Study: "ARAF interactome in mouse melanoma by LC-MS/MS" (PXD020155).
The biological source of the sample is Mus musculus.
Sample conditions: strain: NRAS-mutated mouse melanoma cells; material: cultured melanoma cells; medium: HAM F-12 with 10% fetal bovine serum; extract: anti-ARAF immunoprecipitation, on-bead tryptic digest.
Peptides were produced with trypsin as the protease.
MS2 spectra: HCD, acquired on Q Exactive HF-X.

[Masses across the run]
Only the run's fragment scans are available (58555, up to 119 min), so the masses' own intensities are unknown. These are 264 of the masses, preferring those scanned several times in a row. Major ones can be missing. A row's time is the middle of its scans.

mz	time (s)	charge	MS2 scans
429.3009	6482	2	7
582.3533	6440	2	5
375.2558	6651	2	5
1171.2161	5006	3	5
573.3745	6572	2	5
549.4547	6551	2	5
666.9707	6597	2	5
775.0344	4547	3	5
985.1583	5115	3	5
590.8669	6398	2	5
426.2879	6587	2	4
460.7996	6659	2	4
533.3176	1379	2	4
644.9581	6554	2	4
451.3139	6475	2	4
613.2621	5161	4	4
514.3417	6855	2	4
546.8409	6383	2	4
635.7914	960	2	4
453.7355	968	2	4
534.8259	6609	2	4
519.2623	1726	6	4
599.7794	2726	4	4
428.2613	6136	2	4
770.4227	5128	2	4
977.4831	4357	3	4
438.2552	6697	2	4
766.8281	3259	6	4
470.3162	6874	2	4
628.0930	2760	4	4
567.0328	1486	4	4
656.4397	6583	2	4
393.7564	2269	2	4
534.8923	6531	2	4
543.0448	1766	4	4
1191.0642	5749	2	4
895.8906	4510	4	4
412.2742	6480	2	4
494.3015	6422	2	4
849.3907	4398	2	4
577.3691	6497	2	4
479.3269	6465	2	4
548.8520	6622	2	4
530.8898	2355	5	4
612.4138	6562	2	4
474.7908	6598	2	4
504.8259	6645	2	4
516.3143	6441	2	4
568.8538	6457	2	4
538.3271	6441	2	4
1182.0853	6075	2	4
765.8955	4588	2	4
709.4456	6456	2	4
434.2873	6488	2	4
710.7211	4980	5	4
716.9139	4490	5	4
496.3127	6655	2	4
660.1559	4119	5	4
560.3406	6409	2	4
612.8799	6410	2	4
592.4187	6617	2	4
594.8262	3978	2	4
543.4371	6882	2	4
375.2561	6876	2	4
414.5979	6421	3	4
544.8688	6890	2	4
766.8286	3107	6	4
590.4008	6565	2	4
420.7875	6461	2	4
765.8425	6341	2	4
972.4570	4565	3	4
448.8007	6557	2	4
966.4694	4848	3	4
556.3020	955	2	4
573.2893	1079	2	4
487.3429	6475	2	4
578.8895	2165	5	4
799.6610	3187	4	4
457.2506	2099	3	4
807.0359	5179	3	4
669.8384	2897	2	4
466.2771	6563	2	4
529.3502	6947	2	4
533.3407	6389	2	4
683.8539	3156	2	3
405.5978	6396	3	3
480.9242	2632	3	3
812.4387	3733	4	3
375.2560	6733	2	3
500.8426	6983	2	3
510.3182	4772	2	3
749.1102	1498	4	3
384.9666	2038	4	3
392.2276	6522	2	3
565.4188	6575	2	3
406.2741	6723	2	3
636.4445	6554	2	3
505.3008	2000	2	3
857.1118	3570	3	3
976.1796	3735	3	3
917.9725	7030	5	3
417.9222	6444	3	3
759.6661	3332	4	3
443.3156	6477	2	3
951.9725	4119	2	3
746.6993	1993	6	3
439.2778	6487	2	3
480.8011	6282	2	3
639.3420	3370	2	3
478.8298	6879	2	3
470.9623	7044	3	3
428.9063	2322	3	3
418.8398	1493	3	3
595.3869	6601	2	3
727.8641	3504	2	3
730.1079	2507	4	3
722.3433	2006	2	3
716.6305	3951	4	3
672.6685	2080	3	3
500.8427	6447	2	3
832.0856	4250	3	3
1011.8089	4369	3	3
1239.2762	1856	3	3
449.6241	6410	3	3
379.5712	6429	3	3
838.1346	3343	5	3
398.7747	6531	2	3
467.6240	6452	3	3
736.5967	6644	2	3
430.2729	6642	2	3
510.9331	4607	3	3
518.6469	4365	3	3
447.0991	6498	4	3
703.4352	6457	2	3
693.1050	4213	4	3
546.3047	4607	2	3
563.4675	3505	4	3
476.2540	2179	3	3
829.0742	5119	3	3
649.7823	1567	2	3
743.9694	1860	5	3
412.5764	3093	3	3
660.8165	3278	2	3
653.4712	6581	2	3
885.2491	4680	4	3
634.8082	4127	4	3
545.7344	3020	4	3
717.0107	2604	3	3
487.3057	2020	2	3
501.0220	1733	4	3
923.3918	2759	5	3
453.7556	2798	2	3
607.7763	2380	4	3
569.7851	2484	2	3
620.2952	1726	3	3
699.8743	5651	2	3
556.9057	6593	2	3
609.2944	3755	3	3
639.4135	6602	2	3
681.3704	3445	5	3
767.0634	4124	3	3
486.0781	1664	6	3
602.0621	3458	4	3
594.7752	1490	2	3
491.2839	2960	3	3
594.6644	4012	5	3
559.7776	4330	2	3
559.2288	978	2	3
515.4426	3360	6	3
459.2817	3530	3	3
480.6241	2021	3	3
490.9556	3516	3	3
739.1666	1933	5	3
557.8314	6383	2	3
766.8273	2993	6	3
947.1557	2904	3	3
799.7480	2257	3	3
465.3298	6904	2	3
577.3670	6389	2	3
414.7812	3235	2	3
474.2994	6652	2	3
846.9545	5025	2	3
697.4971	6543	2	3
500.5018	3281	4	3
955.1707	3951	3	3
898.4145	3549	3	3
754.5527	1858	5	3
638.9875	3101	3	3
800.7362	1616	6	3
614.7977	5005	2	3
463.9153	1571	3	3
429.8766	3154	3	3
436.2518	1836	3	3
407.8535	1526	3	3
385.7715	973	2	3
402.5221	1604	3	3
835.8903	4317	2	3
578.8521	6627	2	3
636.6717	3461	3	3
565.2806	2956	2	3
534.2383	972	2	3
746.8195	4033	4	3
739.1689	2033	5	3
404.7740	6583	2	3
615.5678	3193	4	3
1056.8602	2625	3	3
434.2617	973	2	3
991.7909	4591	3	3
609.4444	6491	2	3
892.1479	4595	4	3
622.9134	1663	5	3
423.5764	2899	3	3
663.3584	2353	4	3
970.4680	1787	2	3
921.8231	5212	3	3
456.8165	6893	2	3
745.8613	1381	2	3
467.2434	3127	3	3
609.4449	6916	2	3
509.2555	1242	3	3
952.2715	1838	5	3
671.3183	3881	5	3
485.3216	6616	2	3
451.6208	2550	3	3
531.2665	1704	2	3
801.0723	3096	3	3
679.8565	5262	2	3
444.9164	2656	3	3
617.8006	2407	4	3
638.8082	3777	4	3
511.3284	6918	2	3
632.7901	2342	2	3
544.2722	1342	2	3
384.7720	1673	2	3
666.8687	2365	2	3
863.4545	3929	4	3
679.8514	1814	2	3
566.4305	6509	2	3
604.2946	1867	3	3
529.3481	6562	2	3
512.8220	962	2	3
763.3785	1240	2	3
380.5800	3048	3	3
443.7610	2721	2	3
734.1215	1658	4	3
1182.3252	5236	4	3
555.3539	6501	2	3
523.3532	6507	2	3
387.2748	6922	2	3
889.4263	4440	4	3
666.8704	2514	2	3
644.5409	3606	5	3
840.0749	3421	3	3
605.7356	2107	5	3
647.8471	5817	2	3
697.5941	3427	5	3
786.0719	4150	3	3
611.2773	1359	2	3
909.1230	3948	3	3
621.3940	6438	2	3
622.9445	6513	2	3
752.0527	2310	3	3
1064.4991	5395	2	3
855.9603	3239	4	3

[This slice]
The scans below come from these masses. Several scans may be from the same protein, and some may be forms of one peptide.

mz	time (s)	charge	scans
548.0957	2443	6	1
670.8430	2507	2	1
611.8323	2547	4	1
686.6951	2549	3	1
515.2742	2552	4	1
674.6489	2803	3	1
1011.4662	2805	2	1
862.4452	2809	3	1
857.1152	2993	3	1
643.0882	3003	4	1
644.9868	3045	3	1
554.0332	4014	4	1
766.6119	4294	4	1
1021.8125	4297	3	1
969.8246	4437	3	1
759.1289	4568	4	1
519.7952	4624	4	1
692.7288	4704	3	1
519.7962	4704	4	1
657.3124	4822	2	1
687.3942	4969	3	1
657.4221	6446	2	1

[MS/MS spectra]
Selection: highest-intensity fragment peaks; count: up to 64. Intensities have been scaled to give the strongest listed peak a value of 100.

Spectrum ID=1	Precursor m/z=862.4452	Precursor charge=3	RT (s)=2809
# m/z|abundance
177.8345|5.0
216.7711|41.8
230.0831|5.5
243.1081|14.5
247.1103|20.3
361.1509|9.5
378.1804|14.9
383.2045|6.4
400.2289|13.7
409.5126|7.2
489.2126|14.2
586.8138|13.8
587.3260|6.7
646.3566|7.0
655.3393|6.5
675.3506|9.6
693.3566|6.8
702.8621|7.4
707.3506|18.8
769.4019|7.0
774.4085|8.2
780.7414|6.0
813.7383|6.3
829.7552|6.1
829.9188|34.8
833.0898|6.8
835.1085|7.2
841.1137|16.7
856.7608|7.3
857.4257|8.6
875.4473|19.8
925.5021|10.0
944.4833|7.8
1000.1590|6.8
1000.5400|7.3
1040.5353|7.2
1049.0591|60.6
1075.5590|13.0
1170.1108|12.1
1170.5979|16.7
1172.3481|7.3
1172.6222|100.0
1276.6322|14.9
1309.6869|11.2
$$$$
Matches:
1. VM(ox)NQPLNHVNLHPSITSTSVPQR (confidence 90%)
Protein: WW domain-containing transcription regulator protein 1 (Wwtr1, Q9EPK5)
Peak identities: 1172.6222 is y(11) | 1049.0591 is y(19)^2 | 247.1103 is b(2) | 875.4473 is y(8) | 707.3506 is b(12)^2 | 841.1137 is prec-CH4SO^3 | 1276.6322 is b(11) | 243.1081 is int. NQ | 489.2126 is b(4) | 586.8138 is y(11)^2 | 400.2289 is y(3) | 1075.5590 is y(10) | 1170.1108 is y(21)^2 | 1309.6869 is y(12) | 675.3506 is int. PLNHVN | 361.1509 is b(3) | 774.4085 is y(7) | 1000.5400 is y(18)^2 | 856.7608 is prec-NH3^3 | 1040.5353 is y(19)-NH3^2 | 655.3393 is y(12)^2 | 383.2045 is y(3)-NH3

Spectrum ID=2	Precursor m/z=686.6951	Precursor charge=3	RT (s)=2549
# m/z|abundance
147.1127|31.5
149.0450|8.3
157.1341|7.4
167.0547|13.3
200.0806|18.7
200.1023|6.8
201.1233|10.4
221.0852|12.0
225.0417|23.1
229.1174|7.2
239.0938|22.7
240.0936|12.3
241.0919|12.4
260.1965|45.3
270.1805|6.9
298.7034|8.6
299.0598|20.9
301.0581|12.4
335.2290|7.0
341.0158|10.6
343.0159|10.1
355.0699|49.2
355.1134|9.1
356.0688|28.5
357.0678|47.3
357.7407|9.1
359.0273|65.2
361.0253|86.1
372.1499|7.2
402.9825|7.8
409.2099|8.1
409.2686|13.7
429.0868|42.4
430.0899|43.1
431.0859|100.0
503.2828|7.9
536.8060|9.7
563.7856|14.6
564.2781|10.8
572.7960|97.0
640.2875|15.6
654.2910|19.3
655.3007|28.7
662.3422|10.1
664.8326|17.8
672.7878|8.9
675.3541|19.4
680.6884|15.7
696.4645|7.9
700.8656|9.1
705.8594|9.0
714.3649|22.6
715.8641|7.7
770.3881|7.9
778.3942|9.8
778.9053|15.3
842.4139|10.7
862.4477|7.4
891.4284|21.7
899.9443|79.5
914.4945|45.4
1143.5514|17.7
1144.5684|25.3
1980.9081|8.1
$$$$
Matches:
1. RLIGRTW(diox)NDPSVQQDIK (confidence 85%)
2. something else (confidence 15%)
Protein: Endoplasmic reticulum chaperone BiP (Hspa5, P20029)
Peak identities: 572.7960 is b(9)^2 | 899.9443 is b(15)^2 | 914.4945 is y(8) | 260.1965 is y(2) | 147.1127 is y(1) | 655.3007 is int. PSVQQD | 714.3649 is b(12)^2 | 891.4284 is b(15)-NH3^2 | 664.8326 is b(11)^2 | 1143.5514 is y(10) | 680.6884 is prec-H2O^3 | 563.7856 is b(9)-H2O^2 | 564.2781 is b(9)-NH3^2 | 778.3942 is b(13)^2 | 705.8594 is b(12)-NH3^2 | 298.7034 is b(5)^2 | 503.2828 is y(4) | 372.1499 is int. QQD

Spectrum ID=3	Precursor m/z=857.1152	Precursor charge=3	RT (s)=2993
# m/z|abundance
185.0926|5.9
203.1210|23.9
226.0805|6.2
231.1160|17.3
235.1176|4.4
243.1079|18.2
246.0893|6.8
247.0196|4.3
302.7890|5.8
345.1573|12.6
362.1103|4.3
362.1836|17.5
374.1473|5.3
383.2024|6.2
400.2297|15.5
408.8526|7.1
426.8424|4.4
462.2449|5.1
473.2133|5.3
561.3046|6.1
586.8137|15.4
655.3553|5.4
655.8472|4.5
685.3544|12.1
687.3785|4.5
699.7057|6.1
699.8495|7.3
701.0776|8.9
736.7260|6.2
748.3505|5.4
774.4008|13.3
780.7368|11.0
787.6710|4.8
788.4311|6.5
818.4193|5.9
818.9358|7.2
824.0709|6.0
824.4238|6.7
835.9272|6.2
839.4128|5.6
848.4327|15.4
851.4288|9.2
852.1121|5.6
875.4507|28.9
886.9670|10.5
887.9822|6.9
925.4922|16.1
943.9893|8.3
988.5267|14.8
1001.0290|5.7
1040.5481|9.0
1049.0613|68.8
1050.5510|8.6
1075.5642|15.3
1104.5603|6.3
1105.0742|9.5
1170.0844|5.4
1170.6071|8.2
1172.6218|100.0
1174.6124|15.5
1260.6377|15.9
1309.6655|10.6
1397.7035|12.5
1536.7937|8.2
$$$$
Relative to scan 1, the neutral mass is about 15.99 Da lighter. The peaks in common include scan 1's y(7), y(8), y(10), y(11), y(11)^2, y(12), y(12)^2 and y(19)^2. Moved by the same mass: scan 1's b(2) to 231.1160, b(3) to 345.1573, b(4) to 473.2133, b(11) to 1260.6377.
Matches:
1. VMNQPLNHVNLHPSITSTSVPQR (confidence 99%)
Protein: WW domain-containing transcription regulator protein 1 (Wwtr1, Q9EPK5)
Peak identities: 1172.6218 is y(11) | 1049.0613 is y(19)^2 | 875.4507 is y(8) | 203.1210 is a(2) | 243.1079 is int. NQ | 231.1160 is b(2) | 1260.6377 is b(11) | 400.2297 is y(3) | 586.8137 is y(11)^2 | 1075.5642 is y(10) | 988.5267 is y(9) | 774.4008 is y(7) | 345.1573 is b(3) | 1397.7035 is b(12) | 1309.6655 is y(12) | 886.9670 is y(16)^2 | 851.4288 is prec-NH3^3 | 1040.5481 is y(19)-NH3^2 | 943.9893 is y(17)^2 | 1536.7937 is y(14) | 246.0893 is int. MN | 1104.5603 is y(20)-NH3^2 | 383.2024 is y(3)-NH3 | 185.0926 is int. PS | 839.4128 is b(15)-NH3^2 | 655.3553 is y(12)^2 | 1170.0844 is y(21)^2 | 374.1473 is int. MNQ | 473.2133 is b(4) | 462.2449 is int. PLNH | 687.3785 is y(6) | 235.1176 is int. HP

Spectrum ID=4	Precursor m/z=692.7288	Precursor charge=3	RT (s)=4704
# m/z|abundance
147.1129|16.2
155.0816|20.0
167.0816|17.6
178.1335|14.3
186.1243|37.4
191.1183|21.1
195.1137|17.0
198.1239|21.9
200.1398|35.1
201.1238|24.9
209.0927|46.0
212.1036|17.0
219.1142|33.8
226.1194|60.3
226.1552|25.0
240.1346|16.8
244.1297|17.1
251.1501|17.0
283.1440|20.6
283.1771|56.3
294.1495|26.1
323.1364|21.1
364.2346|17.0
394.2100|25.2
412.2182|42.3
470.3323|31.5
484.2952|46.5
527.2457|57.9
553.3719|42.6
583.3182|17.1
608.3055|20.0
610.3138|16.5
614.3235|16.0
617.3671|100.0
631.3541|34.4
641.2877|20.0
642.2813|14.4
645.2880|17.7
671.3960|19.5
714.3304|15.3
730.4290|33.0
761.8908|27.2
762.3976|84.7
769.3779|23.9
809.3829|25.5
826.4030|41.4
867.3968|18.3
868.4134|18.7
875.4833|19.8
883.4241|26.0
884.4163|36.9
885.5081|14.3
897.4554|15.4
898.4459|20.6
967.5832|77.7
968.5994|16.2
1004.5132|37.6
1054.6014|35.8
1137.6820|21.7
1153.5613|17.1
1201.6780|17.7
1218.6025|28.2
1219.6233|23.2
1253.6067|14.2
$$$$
Matches:
1. KGLAFNMIEVDKLPLLM(ox)K (confidence 90%)
Protein: ATP-dependent RNA helicase DDX25 (Ddx25, Q9QY15)
Peak identities: 617.3671 is y(5) | 762.3976 is b(7) | 553.3719 is y(5)-CH4SO | 1004.5132 is b(9) | 186.1243 is b(2) | 631.3541 is b(6) | 1218.6025 is b(11) | 294.1495 is y(2) | 1137.6820 is y(10)-CH4SO | 875.4833 is b(8) | 671.3960 is prec-CH4SO^3 | 1201.6780 is y(10) | 147.1129 is y(1) | 614.3235 is b(6)-NH3

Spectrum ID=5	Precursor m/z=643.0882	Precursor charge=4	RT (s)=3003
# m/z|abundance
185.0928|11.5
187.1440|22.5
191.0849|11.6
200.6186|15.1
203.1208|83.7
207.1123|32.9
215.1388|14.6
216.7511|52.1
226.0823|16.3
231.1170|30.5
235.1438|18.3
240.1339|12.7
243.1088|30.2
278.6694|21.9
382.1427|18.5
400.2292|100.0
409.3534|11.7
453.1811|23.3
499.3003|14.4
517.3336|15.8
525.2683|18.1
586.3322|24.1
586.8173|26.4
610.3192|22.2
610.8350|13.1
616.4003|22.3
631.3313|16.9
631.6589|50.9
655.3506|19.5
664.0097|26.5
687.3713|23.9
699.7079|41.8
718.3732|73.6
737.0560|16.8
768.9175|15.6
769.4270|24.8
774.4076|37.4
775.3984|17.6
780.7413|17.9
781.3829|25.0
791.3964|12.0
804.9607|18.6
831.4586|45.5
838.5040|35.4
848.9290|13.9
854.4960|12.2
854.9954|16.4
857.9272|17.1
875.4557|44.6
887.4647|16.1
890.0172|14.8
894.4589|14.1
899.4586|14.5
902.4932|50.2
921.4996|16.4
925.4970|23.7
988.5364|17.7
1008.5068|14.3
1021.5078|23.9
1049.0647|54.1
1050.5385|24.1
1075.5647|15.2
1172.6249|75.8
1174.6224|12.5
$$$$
The same neutral mass as scan 3, in a different charge state and at about the same time. The peaks in common include scan 3's y(7), y(8), y(9), y(10), y(11), y(11)^2, y(12)^2 and y(19)^2.
Matches:
1. VMNQPLNHVNLHPSITSTSVPQR (confidence 99%)
Protein: WW domain-containing transcription regulator protein 1 (Wwtr1, Q9EPK5)
Peak identities: 400.2292 is y(3) | 203.1208 is a(2) | 1172.6249 is y(11) | 1049.0647 is y(19)^2 | 875.4557 is y(8) | 699.7079 is y(19)^3 | 774.4076 is y(7) | 231.1170 is b(2) | 586.8173 is y(11)^2 | 586.3322 is y(5) | 687.3713 is y(6) | 655.3506 is y(12)^2 | 988.5364 is y(9) | 768.9175 is y(14)^2 | 1075.5647 is y(10) | 200.6186 is y(3)^2 | 499.3003 is y(4) | 791.3964 is b(14)^2
Likely also present: SFM(ox)ALSQDIQK, 2+, precursor 642.32. Ions: 382.1427 is b(3) | 453.1811 is b(4) | 718.3732 is y(6) | 831.4586 is y(7) | 902.4932 is y(8)

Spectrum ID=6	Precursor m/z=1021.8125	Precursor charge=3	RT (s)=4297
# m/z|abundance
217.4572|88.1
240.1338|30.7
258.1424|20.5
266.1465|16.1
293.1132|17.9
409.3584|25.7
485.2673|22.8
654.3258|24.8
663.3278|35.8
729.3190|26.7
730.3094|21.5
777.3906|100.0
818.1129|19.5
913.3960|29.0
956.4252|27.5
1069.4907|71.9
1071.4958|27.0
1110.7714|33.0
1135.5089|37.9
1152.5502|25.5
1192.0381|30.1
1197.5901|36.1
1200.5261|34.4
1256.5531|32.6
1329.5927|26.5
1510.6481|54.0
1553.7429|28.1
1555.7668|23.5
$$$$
Matches:
1. IQDHFNSNIKQLDPEDMDEIEKIEY (confidence 90%)
Protein: ATP-dependent RNA helicase DDX25 (Ddx25, Q9QY15)
Peak identities: 777.3906 is b(13)^2 | 1069.4907 is b(9) | 1510.6481 is y(12) | 1135.5089 is b(19)^2 | 1197.5901 is b(10) | 663.3278 is b(11)^2 | 1256.5531 is b(21)^2 | 240.1338 is int. EK-H2O | 1192.0381 is b(20)^2 | 1553.7429 is b(13) | 956.4252 is b(8) | 654.3258 is b(11)-H2O^2 | 485.2673 is int. KQLD | 258.1424 is int. EK | 293.1132 is y(2)-H2O

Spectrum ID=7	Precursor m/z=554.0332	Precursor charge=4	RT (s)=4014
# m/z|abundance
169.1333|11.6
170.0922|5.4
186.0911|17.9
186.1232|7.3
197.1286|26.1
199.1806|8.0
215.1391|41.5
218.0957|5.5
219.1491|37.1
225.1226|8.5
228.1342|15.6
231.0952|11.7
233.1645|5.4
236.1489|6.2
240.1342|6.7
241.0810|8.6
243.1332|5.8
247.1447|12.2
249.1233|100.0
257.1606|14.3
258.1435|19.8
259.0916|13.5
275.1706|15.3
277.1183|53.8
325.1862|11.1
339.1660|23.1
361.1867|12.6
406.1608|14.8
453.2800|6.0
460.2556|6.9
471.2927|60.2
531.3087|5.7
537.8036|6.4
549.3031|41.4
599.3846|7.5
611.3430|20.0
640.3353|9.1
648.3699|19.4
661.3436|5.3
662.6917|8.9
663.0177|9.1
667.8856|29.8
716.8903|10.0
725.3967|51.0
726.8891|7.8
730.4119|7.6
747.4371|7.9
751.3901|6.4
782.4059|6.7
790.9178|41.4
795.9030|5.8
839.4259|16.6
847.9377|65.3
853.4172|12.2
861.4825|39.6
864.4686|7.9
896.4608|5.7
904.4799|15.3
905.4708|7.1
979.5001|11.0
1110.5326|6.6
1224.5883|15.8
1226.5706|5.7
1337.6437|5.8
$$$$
Matches:
1. FEELNMDLFRSTMKPVQK (confidence 99%)
Protein: Endoplasmic reticulum chaperone BiP (Hspa5, P20029)
Peak identities: 249.1233 is a(2) | 847.9377 is y(14)^2 | 471.2927 is y(4) | 277.1183 is b(2) | 725.3967 is y(12)^2 | 215.1391 is int. EL-CO | 790.9178 is y(13)^2 | 667.8856 is y(11)^2 | 197.1286 is int. PV | 611.3430 is y(10)^2 | 258.1435 is y(2)-NH3 | 839.4259 is y(14)-NH3^2 | 228.1342 is int. LN | 275.1706 is y(2) | 904.4799 is y(15)^2 | 406.1608 is b(3) | 257.1606 is y(2)-H2O | 259.0916 is int. EE | 231.0952 is int. EE-CO | 169.1333 is int. PV-CO | 325.1862 is int. PVQ | 716.8903 is y(12)-NH3^2 | 241.0810 is int. EE-H2O | 225.1226 is int. EL-H2O | 599.3846 is y(5) | 782.4059 is y(13)-NH3^2 | 537.8036 is y(9)^2 | 236.1489 is y(4)^2 | 453.2800 is y(4)-H2O | 243.1332 is int. EL
Likely also present: FVNVVPTFGK, 2+, precursor 554.31. Ions: 247.1447 is b(2) | 361.1867 is b(3) | 460.2556 is b(4) | 549.3031 is y(5) | 648.3699 is y(6) | 747.4371 is y(7) | 861.4825 is y(8)

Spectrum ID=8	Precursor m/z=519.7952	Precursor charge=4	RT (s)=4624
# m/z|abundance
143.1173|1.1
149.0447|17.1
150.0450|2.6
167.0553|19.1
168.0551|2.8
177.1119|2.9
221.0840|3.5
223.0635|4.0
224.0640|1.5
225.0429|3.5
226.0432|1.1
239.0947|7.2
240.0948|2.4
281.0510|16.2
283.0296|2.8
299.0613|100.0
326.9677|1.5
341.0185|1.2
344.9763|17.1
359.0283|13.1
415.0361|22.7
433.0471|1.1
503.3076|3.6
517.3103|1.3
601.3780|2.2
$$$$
Matches:
1. KGLAFNM(ox)IEVDKLPLLMK (confidence 55%)
2. something else (confidence 45%)
Protein: ATP-dependent RNA helicase DDX25 (Ddx25, Q9QY15), if the peptide is right
Peak identities: 177.1119 is b(4)-NH3^2 | 601.3780 is y(5) | 517.3103 is b(5)

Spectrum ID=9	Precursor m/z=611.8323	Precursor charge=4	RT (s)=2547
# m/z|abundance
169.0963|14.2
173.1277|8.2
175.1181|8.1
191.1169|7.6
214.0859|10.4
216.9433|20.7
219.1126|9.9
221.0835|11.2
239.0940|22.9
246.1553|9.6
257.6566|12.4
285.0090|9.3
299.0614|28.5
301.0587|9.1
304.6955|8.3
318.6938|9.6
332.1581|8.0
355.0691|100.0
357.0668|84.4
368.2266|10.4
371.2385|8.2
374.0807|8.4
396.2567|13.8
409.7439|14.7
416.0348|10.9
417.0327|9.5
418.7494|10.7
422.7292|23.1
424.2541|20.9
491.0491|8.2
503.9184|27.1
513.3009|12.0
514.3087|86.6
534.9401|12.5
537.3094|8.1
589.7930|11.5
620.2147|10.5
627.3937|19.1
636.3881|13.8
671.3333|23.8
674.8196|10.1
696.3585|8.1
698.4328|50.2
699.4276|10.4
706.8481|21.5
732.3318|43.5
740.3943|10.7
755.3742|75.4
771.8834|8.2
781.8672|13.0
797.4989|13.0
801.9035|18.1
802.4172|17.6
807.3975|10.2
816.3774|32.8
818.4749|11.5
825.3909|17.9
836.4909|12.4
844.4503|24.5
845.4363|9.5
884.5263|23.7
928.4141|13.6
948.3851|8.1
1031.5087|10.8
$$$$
Matches:
1. KVTHAVVTVPAYFNDAQRQATK (confidence 90%)
Protein: Endoplasmic reticulum chaperone BiP (Hspa5, P20029)
Peak identities: 755.3742 is y(13)^2 | 503.9184 is y(13)^3 | 671.3333 is y(11)^2 | 706.8481 is y(12)^2 | 409.7439 is b(8)-H2O^2 | 636.3881 is b(6) | 836.4909 is b(8) | 818.4749 is b(8)-H2O | 589.7930 is y(10)^2 | 1031.5087 is y(9) | 418.7494 is b(8)^2 | 368.2266 is b(7)^2 | 318.6938 is b(6)^2 | 537.3094 is b(5) | 332.1581 is int. PAY

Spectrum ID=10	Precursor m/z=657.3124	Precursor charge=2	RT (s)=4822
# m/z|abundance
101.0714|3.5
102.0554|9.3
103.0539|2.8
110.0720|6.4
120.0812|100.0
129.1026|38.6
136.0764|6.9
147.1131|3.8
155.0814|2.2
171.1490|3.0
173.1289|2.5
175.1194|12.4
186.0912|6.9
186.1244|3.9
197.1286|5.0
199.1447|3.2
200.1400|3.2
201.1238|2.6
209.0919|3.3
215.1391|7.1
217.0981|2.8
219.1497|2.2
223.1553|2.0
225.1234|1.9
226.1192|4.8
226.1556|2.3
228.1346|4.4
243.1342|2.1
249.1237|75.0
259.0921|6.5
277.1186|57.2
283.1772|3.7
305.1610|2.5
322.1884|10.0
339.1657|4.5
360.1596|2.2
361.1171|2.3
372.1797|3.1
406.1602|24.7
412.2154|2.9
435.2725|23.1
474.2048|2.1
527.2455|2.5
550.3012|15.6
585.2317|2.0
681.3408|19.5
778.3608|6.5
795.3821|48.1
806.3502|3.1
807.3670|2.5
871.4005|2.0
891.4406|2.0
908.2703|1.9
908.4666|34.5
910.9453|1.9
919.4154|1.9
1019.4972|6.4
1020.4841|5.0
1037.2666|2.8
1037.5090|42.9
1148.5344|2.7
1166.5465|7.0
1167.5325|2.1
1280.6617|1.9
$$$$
Matches:
1. FEELNMDLFR (confidence 99%)
Protein: Endoplasmic reticulum chaperone BiP (Hspa5, P20029)
Peak identities: 120.0812 is imm(F) | 249.1237 is a(2) | 277.1186 is b(2) | 795.3821 is y(6) | 1037.5090 is y(8) | 908.4666 is y(7) | 406.1602 is b(3) | 435.2725 is y(3) | 681.3408 is y(5) | 550.3012 is y(4) | 175.1194 is y(1) | 322.1884 is y(2) | 102.0554 is imm(E) | 215.1391 is int. EL-CO | 1166.5465 is y(9) | 259.0921 is int. EE | 778.3608 is y(6)-NH3 | 1019.4972 is y(8)-H2O | 1020.4841 is y(8)-NH3 | 228.1346 is int. LN | 200.1400 is int. LN-CO | 372.1797 is int. EEL | 1148.5344 is y(9)-H2O | 305.1610 is y(2)-NH3 | 361.1171 is int. NMD | 360.1596 is int. MDL | 243.1342 is int. EL | 474.2048 is int. LNMD | 891.4406 is y(7)-NH3 | 225.1234 is int. EL-H2O

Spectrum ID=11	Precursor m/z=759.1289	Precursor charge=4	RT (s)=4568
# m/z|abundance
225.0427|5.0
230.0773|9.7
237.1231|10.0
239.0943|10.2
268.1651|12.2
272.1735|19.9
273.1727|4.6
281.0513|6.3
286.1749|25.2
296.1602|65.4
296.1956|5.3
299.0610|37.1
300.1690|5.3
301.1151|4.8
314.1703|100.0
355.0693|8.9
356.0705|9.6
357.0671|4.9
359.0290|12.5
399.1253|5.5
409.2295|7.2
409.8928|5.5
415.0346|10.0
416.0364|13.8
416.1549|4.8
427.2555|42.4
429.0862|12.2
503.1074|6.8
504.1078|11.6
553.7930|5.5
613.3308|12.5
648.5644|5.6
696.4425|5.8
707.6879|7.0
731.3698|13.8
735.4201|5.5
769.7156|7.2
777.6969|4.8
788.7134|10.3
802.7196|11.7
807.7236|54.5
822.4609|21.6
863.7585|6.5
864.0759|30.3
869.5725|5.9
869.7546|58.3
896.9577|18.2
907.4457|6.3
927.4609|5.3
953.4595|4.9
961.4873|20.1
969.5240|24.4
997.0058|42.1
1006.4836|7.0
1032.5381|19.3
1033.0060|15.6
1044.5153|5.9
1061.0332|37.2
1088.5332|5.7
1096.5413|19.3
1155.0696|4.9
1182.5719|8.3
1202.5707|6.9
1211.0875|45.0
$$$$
Matches:
1. (ac)-ASLLWGGDAGAAESERLNSHFSNLVHPR (confidence 99%)
Protein: ATP-dependent RNA helicase DDX25 (Ddx25, Q9QY15)
Peak identities: 314.1703 is b(3) | 296.1602 is b(3)-H2O | 869.7546 is y(24)^3 | 807.7236 is y(23)^3 | 1211.0875 is y(23)^2 | 427.2555 is b(4) | 997.0058 is y(17)^2 | 1061.0332 is y(19)^2 | 286.1749 is a(3) | 969.5240 is y(8) | 822.4609 is y(7) | 961.4873 is y(16)^2 | 272.1735 is y(2) | 1032.5381 is y(18)^2 | 1096.5413 is y(20)^2 | 896.9577 is y(15)^2 | 1033.0060 is b(20)^2 | 731.3698 is y(20)^3 | 613.3308 is b(5) | 788.7134 is y(22)^3 | 230.0773 is int. GGD | 1182.5719 is y(22)^2 | 409.2295 is y(3) | 769.7156 is y(21)^3 | 707.6879 is y(19)^3 | 1202.5707 is y(23)-NH3^2 | 907.4457 is y(25)^3 | 735.4201 is y(6) | 553.7930 is y(9)^2 | 300.1690 is int. LW | 301.1151 is int. GGDA | 416.1549 is int. WGGD

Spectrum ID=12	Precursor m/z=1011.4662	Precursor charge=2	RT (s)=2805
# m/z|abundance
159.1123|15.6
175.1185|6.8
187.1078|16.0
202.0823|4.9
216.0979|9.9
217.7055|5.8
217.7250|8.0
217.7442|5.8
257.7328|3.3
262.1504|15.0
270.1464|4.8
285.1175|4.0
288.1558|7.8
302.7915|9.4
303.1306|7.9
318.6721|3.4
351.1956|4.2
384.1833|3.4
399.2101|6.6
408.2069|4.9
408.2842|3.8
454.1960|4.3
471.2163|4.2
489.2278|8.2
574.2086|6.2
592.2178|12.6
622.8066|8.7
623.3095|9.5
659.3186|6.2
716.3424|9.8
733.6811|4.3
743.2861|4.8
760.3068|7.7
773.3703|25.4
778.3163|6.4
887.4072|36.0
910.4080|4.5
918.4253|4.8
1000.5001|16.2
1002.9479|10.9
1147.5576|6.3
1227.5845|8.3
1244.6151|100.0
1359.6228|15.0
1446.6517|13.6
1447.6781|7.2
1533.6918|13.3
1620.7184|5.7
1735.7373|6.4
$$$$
Matches:
1. SVTNSSSDPFLNGGPYHSR (confidence 99%)
Protein: WW domain-containing transcription regulator protein 1 (Wwtr1, Q9EPK5)
Peak identities: 1244.6151 is y(11) | 887.4072 is y(8) | 773.3703 is y(7) | 1000.5001 is y(9) | 187.1078 is b(2) | 159.1123 is a(2) | 1359.6228 is y(12) | 262.1504 is y(2) | 1446.6517 is y(13) | 1533.6918 is y(14) | 1002.9479 is prec-NH3^2 | 216.0979 is int. TN | 716.3424 is y(6) | 623.3095 is y(11)^2 13C | 622.8066 is y(11)^2 | 1227.5845 is y(11)-NH3 | 489.2278 is b(5) | 303.1306 is int. TNS | 288.1558 is b(3) | 760.3068 is b(8)-H2O | 175.1185 is y(1) | 399.2101 is y(3) | 778.3163 is b(8) | 1147.5576 is y(10) | 659.3186 is y(5) | 1620.7184 is y(15) | 202.0823 is int. NS | 270.1464 is b(3)-H2O | 918.4253 is y(17)^2 | 471.2163 is b(5)-H2O | 285.1175 is int. TNS-H2O | 384.1833 is b(4)-H2O

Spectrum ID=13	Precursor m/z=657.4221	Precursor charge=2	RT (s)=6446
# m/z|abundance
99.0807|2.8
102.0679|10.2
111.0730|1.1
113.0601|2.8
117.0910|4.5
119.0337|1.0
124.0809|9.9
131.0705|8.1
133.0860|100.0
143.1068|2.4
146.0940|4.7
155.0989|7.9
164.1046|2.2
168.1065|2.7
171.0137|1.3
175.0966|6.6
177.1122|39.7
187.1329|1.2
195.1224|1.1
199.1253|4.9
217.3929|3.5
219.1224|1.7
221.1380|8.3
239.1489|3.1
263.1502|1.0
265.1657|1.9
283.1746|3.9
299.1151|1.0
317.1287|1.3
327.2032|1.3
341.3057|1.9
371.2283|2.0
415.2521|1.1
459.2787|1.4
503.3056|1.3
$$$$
Matches: unknown

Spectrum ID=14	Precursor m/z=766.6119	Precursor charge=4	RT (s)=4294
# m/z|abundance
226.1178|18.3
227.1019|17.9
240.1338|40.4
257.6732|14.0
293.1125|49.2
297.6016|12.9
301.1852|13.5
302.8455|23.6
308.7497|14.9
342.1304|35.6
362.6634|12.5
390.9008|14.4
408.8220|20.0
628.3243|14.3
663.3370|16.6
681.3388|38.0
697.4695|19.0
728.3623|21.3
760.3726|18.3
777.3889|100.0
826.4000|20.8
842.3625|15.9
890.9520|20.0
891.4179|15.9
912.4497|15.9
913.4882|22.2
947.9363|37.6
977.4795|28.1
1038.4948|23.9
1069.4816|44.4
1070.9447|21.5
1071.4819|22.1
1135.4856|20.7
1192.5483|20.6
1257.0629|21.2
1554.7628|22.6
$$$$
The same neutral mass as scan 6, in a different charge state and at about the same time. The peaks in common include scan 6's b(9), b(11)^2, b(13)^2 and b(19)^2.
Matches:
1. IQDHFNSNIKQLDPEDMDEIEKIEY (confidence 90%)
Protein: ATP-dependent RNA helicase DDX25 (Ddx25, Q9QY15)
Peak identities: 777.3889 is b(13)^2 | 293.1125 is y(2)-H2O | 1069.4816 is b(9) | 681.3388 is y(5) | 947.9363 is b(16)^2 | 1038.4948 is y(8) | 1135.4856 is b(19)^2 | 663.3370 is b(11)^2 | 842.3625 is b(7)

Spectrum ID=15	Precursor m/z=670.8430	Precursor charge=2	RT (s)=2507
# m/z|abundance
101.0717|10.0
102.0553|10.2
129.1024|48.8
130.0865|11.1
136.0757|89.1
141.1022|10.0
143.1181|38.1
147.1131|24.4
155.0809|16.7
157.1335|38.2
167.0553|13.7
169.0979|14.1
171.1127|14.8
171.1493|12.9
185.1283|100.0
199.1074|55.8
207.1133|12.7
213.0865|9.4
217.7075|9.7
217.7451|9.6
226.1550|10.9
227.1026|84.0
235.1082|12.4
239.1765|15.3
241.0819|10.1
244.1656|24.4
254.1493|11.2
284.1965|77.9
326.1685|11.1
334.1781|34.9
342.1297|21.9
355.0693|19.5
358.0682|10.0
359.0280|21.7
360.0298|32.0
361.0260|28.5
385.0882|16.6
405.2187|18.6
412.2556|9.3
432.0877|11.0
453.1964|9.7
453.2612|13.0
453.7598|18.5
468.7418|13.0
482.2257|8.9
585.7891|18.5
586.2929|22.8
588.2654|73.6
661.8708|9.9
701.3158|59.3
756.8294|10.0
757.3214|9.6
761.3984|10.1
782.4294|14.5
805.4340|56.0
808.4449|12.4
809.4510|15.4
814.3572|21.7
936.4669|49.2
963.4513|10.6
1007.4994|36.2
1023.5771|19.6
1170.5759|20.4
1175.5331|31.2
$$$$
Matches:
1. GIYAMGFNRPSK (confidence 85%)
2. something else (confidence 15%)
Protein: ATP-dependent RNA helicase DDX25 (Ddx25, Q9QY15)
Peak identities: 136.0757 is imm(Y) | 805.4340 is y(7) | 936.4669 is y(8) | 129.1024 is y(1)-H2O | 143.1181 is a(2) | 1007.4994 is y(9) | 334.1781 is b(3) | 147.1131 is y(1) | 586.2929 is y(10)^2 13C | 1170.5759 is y(10) | 405.2187 is b(4) | 585.7891 is y(10)^2 | 171.1127 is b(2) | 468.7418 is y(8)^2 | 130.0865 is y(1)-NH3

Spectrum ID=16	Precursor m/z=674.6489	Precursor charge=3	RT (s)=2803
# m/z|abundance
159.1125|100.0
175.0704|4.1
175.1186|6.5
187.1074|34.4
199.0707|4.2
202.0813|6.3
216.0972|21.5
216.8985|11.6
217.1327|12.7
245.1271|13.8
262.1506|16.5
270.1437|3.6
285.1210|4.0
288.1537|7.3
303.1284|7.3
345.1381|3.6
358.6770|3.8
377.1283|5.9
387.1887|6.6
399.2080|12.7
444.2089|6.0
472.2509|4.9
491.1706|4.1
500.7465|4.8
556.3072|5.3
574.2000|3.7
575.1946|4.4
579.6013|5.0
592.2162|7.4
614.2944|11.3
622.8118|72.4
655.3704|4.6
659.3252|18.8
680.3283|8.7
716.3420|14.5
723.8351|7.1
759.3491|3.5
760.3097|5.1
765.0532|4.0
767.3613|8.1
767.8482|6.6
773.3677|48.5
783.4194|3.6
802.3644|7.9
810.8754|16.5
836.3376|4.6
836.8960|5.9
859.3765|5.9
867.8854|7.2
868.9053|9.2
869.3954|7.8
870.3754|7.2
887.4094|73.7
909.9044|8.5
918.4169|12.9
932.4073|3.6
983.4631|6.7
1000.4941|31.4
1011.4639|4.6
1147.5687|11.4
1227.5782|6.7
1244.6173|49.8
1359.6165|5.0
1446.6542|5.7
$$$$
Same neutral mass as scan 12, at another charge and at about the same time. The peaks in common include that scan's y(7), y(8), y(9), y(10), y(11), y(11)^2, y(13) and y(17)^2.
Matches:
1. SVTNSSSDPFLNGGPYHSR (confidence 99%)
Protein: WW domain-containing transcription regulator protein 1 (Wwtr1, Q9EPK5)
Peak identities: 159.1125 is a(2) | 887.4094 is y(8) | 622.8118 is y(11)^2 | 1244.6173 is y(11) | 773.3677 is y(7) | 187.1074 is b(2) | 1000.4941 is y(9) | 216.0972 is int. TN | 659.3252 is y(5) | 262.1506 is y(2) | 810.8754 is y(15)^2 | 716.3420 is y(6) | 245.1271 is y(2)-NH3 | 918.4169 is y(17)^2 | 399.2080 is y(3) | 1147.5687 is y(10) | 614.2944 is y(11)-NH3^2 | 680.3283 is y(12)^2 | 909.9044 is y(17)-NH3^2 | 767.3613 is y(14)^2 | 802.3644 is y(15)-NH3^2 | 869.3954 is y(8)-H2O | 303.1284 is int. TNS | 288.1537 is b(3) | 870.3754 is y(8)-NH3 | 867.8854 is y(16)^2 | 723.8351 is y(13)^2 | 1227.5782 is y(11)-NH3 | 983.4631 is y(9)-NH3 | 387.1887 is y(7)^2 | 175.1186 is y(1) | 202.0813 is int. NS | 444.2089 is y(8)^2 | 377.1283 is int. SSSD | 859.3765 is y(16)-NH3^2 | 1446.6542 is y(13) | 760.3097 is b(8)-H2O | 472.2509 is int. PFLN | 500.7465 is y(9)^2 | 1011.4639 is prec^2 | 175.0704 is int. SS | 285.1210 is int. TNS-H2O | 358.6770 is y(6)^2 | 270.1437 is b(3)-H2O

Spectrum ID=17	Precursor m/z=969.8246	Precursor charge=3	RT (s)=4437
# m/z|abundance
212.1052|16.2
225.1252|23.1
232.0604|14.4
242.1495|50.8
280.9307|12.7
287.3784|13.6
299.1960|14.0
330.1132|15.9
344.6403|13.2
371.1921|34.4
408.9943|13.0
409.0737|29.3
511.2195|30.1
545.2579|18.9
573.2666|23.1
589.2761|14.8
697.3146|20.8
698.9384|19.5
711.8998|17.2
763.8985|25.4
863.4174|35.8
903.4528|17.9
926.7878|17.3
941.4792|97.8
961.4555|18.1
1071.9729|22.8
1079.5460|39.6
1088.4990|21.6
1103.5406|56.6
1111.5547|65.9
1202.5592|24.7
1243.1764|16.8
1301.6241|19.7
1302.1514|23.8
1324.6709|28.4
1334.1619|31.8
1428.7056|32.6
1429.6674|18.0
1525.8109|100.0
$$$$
Matches:
1. IQEMALPM(ox)MLAHPPQNLIAQSQSGTGK (confidence 45%)
2. IQEMALPMM(ox)LAHPPQNLIAQSQSGTGK (confidence 40%)
Protein: ATP-dependent RNA helicase DDX25 (Ddx25, Q9QY15)
Peak identities for the first candidate: 1525.8109 is y(15) | 1111.5547 is y(21)^2 | 242.1495 is b(2) | 863.4174 is y(9) | 371.1921 is b(3) | 1324.6709 is y(25)-H2O^2 | 1302.1514 is b(24)^2 | 225.1252 is y(5)^2 | 573.2666 is b(5) | 697.3146 is int. PM(ox)MLAH

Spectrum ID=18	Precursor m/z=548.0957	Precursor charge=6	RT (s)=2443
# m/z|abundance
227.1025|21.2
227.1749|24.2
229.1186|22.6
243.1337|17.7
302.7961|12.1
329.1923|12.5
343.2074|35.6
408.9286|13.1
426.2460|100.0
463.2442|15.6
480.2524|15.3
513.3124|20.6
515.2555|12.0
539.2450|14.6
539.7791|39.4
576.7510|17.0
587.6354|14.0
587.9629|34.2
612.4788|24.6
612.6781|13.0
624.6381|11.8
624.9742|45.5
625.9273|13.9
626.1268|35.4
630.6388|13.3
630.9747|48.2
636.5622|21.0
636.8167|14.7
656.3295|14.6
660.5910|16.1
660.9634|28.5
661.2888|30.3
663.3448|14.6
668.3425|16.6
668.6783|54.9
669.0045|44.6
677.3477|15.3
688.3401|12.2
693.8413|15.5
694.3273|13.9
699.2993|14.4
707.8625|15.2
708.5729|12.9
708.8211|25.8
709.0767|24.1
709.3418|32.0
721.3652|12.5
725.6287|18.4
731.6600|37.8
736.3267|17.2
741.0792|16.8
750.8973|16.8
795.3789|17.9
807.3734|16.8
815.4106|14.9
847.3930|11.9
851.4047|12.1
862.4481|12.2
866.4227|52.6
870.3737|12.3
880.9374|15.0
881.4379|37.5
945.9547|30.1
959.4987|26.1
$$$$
Matches:
1. ILPESFFKEPDSGSHSRQSSTDSSGGHPGPR (confidence 90%)
Protein: WW domain-containing transcription regulator protein 1 (Wwtr1, Q9EPK5)
Peak identities: 426.2460 is y(4) | 731.6600 is y(22)^3 | 660.9634 is y(20)^3 | 227.1749 is b(2) | 677.3477 is y(7) | 699.2993 is y(21)^3 | 329.1923 is y(3) | 851.4047 is y(9)

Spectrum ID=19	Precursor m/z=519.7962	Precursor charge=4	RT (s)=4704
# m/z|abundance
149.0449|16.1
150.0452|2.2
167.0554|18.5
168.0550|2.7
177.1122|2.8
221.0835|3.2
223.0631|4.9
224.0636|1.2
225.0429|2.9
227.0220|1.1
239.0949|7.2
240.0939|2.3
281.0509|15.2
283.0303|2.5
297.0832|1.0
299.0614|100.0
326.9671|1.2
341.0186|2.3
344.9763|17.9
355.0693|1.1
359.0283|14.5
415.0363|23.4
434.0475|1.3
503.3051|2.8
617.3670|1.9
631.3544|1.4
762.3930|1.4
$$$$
Same neutral mass as scan 4, in a different charge state and at about the same time. Shared peaks include that scan's b(6), b(7) and y(5).
Matches:
1. KGLAFNMIEVDKLPLLM(ox)K (confidence 60%)
2. something else (confidence 40%)
Protein: ATP-dependent RNA helicase DDX25 (Ddx25, Q9QY15), if the peptide is right
Peak identities: 177.1122 is b(4)-NH3^2 | 617.3670 is y(5) | 762.3930 is b(7) | 631.3544 is b(6)

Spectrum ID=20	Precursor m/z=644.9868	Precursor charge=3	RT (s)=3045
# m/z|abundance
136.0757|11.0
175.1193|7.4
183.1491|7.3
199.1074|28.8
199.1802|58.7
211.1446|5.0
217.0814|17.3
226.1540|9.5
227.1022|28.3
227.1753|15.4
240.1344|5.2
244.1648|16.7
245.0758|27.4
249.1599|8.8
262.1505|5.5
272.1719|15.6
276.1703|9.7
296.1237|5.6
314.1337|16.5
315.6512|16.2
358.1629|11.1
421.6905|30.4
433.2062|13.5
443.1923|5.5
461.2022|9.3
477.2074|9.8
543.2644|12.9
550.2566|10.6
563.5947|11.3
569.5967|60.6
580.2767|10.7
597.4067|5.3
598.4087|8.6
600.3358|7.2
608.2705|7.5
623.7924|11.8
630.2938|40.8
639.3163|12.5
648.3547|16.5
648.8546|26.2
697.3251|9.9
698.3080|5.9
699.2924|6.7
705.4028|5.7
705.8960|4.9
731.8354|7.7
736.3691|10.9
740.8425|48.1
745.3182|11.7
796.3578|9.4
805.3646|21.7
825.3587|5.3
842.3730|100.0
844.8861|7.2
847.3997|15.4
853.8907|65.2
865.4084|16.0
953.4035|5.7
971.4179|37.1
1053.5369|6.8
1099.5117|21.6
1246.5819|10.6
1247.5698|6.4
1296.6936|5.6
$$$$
Matches:
1. ILPESFFKEPDSGSHSR (confidence 99%)
Protein: WW domain-containing transcription regulator protein 1 (Wwtr1, Q9EPK5)
Peak identities: 842.3730 is y(8) | 853.8907 is y(15)^2 | 569.5967 is y(15)^3 | 199.1802 is a(2) | 740.8425 is y(13)^2 | 630.2938 is y(6) | 971.4179 is y(9) | 421.6905 is y(8)^2 | 199.1074 is int. PE-CO | 227.1022 is int. PE | 805.3646 is y(14)^2 | 1099.5117 is y(10) | 217.0814 is int. ES | 314.1337 is int. PES | 315.6512 is y(6)^2 | 227.1753 is b(2) | 543.2644 is y(5) | 639.3163 is prec-NH3^3 | 623.7924 is y(11)^2 | 745.3182 is y(7) | 736.3691 is int. PESFFK | 550.2566 is y(10)^2 | 1246.5819 is y(11) | 697.3251 is y(12)^2 | 477.2074 is y(9)-H2O^2 | 276.1703 is int. FK | 796.3578 is y(14)-H2O^2 | 461.2022 is int. PESF | 731.8354 is y(13)-H2O^2 | 608.2705 is int. PESFF | 175.1193 is y(1) | 183.1491 is int. LP-CO | 844.8861 is y(15)-H2O^2 | 953.4035 is y(9)-H2O | 296.1237 is int. PES-H2O | 262.1505 is y(2) | 211.1446 is int. LP

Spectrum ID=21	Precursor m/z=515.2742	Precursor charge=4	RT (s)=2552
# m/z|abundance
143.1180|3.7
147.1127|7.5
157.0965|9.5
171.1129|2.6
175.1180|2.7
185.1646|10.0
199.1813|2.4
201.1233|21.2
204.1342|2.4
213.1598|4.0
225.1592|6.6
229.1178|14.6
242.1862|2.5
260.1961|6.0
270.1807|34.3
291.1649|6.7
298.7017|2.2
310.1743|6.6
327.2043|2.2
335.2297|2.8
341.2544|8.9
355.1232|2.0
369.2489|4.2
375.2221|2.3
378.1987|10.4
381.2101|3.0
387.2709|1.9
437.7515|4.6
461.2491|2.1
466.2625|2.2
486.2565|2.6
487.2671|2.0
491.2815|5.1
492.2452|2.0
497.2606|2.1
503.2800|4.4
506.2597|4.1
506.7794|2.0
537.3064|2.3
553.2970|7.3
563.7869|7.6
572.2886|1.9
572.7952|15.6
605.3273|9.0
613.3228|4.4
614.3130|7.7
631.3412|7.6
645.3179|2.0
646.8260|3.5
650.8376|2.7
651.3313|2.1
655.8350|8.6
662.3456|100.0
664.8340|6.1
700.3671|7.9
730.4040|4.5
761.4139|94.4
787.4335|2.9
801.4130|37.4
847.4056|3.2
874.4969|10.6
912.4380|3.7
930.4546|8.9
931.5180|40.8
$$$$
Same neutral mass as scan 2, in a different charge state and at about the same time. Shared peaks include scan 2's b(5)^2, b(9)^2, b(11)^2, y(1), y(2) and y(4).
Matches:
1. RLIGRTW(diox)NDPSVQQDIK (confidence 85%)
2. something else (confidence 15%)
Protein: Endoplasmic reticulum chaperone BiP (Hspa5, P20029)
Peak identities: 572.7952 is b(9)^2 | 655.8350 is b(11)-H2O^2 | 614.3130 is y(5)-NH3 | 631.3412 is y(5) | 563.7869 is b(9)-H2O^2 | 147.1127 is y(1) | 664.8340 is b(11)^2 | 260.1961 is y(2) | 730.4040 is y(6) | 613.3228 is y(5)-H2O | 503.2800 is y(4) | 506.2597 is y(9)-H2O^2 | 486.2565 is y(4)-NH3 | 242.1862 is y(2)-H2O | 375.2221 is y(3) | 298.7017 is b(5)^2 | 572.2886 is y(10)^2

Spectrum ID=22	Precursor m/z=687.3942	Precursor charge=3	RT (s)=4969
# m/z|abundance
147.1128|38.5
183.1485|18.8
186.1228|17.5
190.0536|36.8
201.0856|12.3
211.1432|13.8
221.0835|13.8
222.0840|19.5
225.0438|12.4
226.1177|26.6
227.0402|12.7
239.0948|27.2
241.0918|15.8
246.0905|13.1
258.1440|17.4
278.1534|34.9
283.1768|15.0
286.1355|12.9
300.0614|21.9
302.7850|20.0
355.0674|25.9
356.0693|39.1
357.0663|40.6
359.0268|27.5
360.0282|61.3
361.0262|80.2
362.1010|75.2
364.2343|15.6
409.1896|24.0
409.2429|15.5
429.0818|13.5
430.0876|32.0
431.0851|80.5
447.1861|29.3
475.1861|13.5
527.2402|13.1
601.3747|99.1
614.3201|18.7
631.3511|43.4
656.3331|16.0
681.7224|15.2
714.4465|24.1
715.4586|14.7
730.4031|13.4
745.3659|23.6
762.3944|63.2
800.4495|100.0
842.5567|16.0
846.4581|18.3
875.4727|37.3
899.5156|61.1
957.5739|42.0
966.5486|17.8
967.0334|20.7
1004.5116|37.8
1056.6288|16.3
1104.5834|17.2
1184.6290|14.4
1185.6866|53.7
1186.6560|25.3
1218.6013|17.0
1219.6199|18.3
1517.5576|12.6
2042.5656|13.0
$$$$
Relative to scan 4, this peptide measures about 16.00 Da lighter. Shared peaks include scan 4's b(2), b(6), b(7), b(8), b(9), b(11) and y(1). Moved by the same mass: that scan's y(2) to 278.1534, y(5) to 601.3747, y(10) to 1185.6866.
Matches:
1. KGLAFNMIEVDKLPLLMK (confidence 99%)
Protein: ATP-dependent RNA helicase DDX25 (Ddx25, Q9QY15)
Peak identities: 601.3747 is y(5) | 762.3944 is b(7) | 1185.6866 is y(10) | 631.3511 is b(6) | 957.5739 is y(8) | 147.1128 is y(1) | 1004.5116 is b(9) | 875.4727 is b(8) | 278.1534 is y(2) | 714.4465 is y(6) | 745.3659 is b(7)-NH3 | 614.3201 is b(6)-NH3 | 966.5486 is y(17)^2 | 186.1228 is b(2) | 1218.6013 is b(11) | 1056.6288 is y(9) | 842.5567 is y(7) | 681.7224 is prec-NH3^3 | 730.4031 is b(13)^2

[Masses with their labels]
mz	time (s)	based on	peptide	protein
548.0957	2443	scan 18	ILPESFFKEPDSGSHSRQSSTDSSGGHPGPR	Wwtr1
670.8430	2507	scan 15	GIYAMGFNRPSK	Ddx25
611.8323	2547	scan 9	KVTHAVVTVPAYFNDAQRQATK	Hspa5
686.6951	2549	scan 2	RLIGRTW(diox)NDPSVQQDIK	Hspa5
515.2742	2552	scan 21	RLIGRTW(diox)NDPSVQQDIK	Hspa5
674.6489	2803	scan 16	SVTNSSSDPFLNGGPYHSR	Wwtr1
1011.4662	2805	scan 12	SVTNSSSDPFLNGGPYHSR	Wwtr1
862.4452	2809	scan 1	VM(ox)NQPLNHVNLHPSITSTSVPQR	Wwtr1
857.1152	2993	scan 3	VMNQPLNHVNLHPSITSTSVPQR	Wwtr1
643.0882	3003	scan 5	VMNQPLNHVNLHPSITSTSVPQR	Wwtr1
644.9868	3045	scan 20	ILPESFFKEPDSGSHSR	Wwtr1
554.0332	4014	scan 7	FEELNMDLFRSTMKPVQK	Hspa5
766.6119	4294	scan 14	IQDHFNSNIKQLDPEDMDEIEKIEY	Ddx25
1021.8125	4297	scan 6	IQDHFNSNIKQLDPEDMDEIEKIEY	Ddx25
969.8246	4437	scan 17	IQEMALPM(ox)MLAHPPQNLIAQSQSGTGK (site uncertain)	Ddx25
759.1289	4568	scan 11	(ac)-ASLLWGGDAGAAESERLNSHFSNLVHPR	Ddx25
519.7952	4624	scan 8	KGLAFNM(ox)IEVDKLPLLMK (uncertain)	Ddx25, if the peptide is right
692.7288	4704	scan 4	KGLAFNMIEVDKLPLLM(ox)K	Ddx25
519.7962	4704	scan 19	KGLAFNMIEVDKLPLLM(ox)K (uncertain)	Ddx25, if the peptide is right
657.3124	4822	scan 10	FEELNMDLFR	Hspa5
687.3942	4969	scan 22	KGLAFNMIEVDKLPLLMK	Ddx25
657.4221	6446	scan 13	unknown	-

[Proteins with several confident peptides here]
- Scans 1, 3, 5, 12, 16, 18 and 20: 4 peptides of WW domain-containing transcription regulator protein 1 (Wwtr1, Q9EPK5). These scans cover residues 47-77, 158-180 and 285-303 of its 395 residues.
- Scans 2, 7, 9, 10 and 21: 4 peptides of Endoplasmic reticulum chaperone BiP (Hspa5, P20029). These scans cover residues 98-114, 165-186 and 328-345 of its 655 residues.
- Scans 4, 6, 11, 14, 15, 17 and 22: 5 peptides of ATP-dependent RNA helicase DDX25 (Ddx25, Q9QY15). These scans cover residues 2-29, 112-150 and 442-484 of its 484 residues. Scans 8 and 19 may belong here too.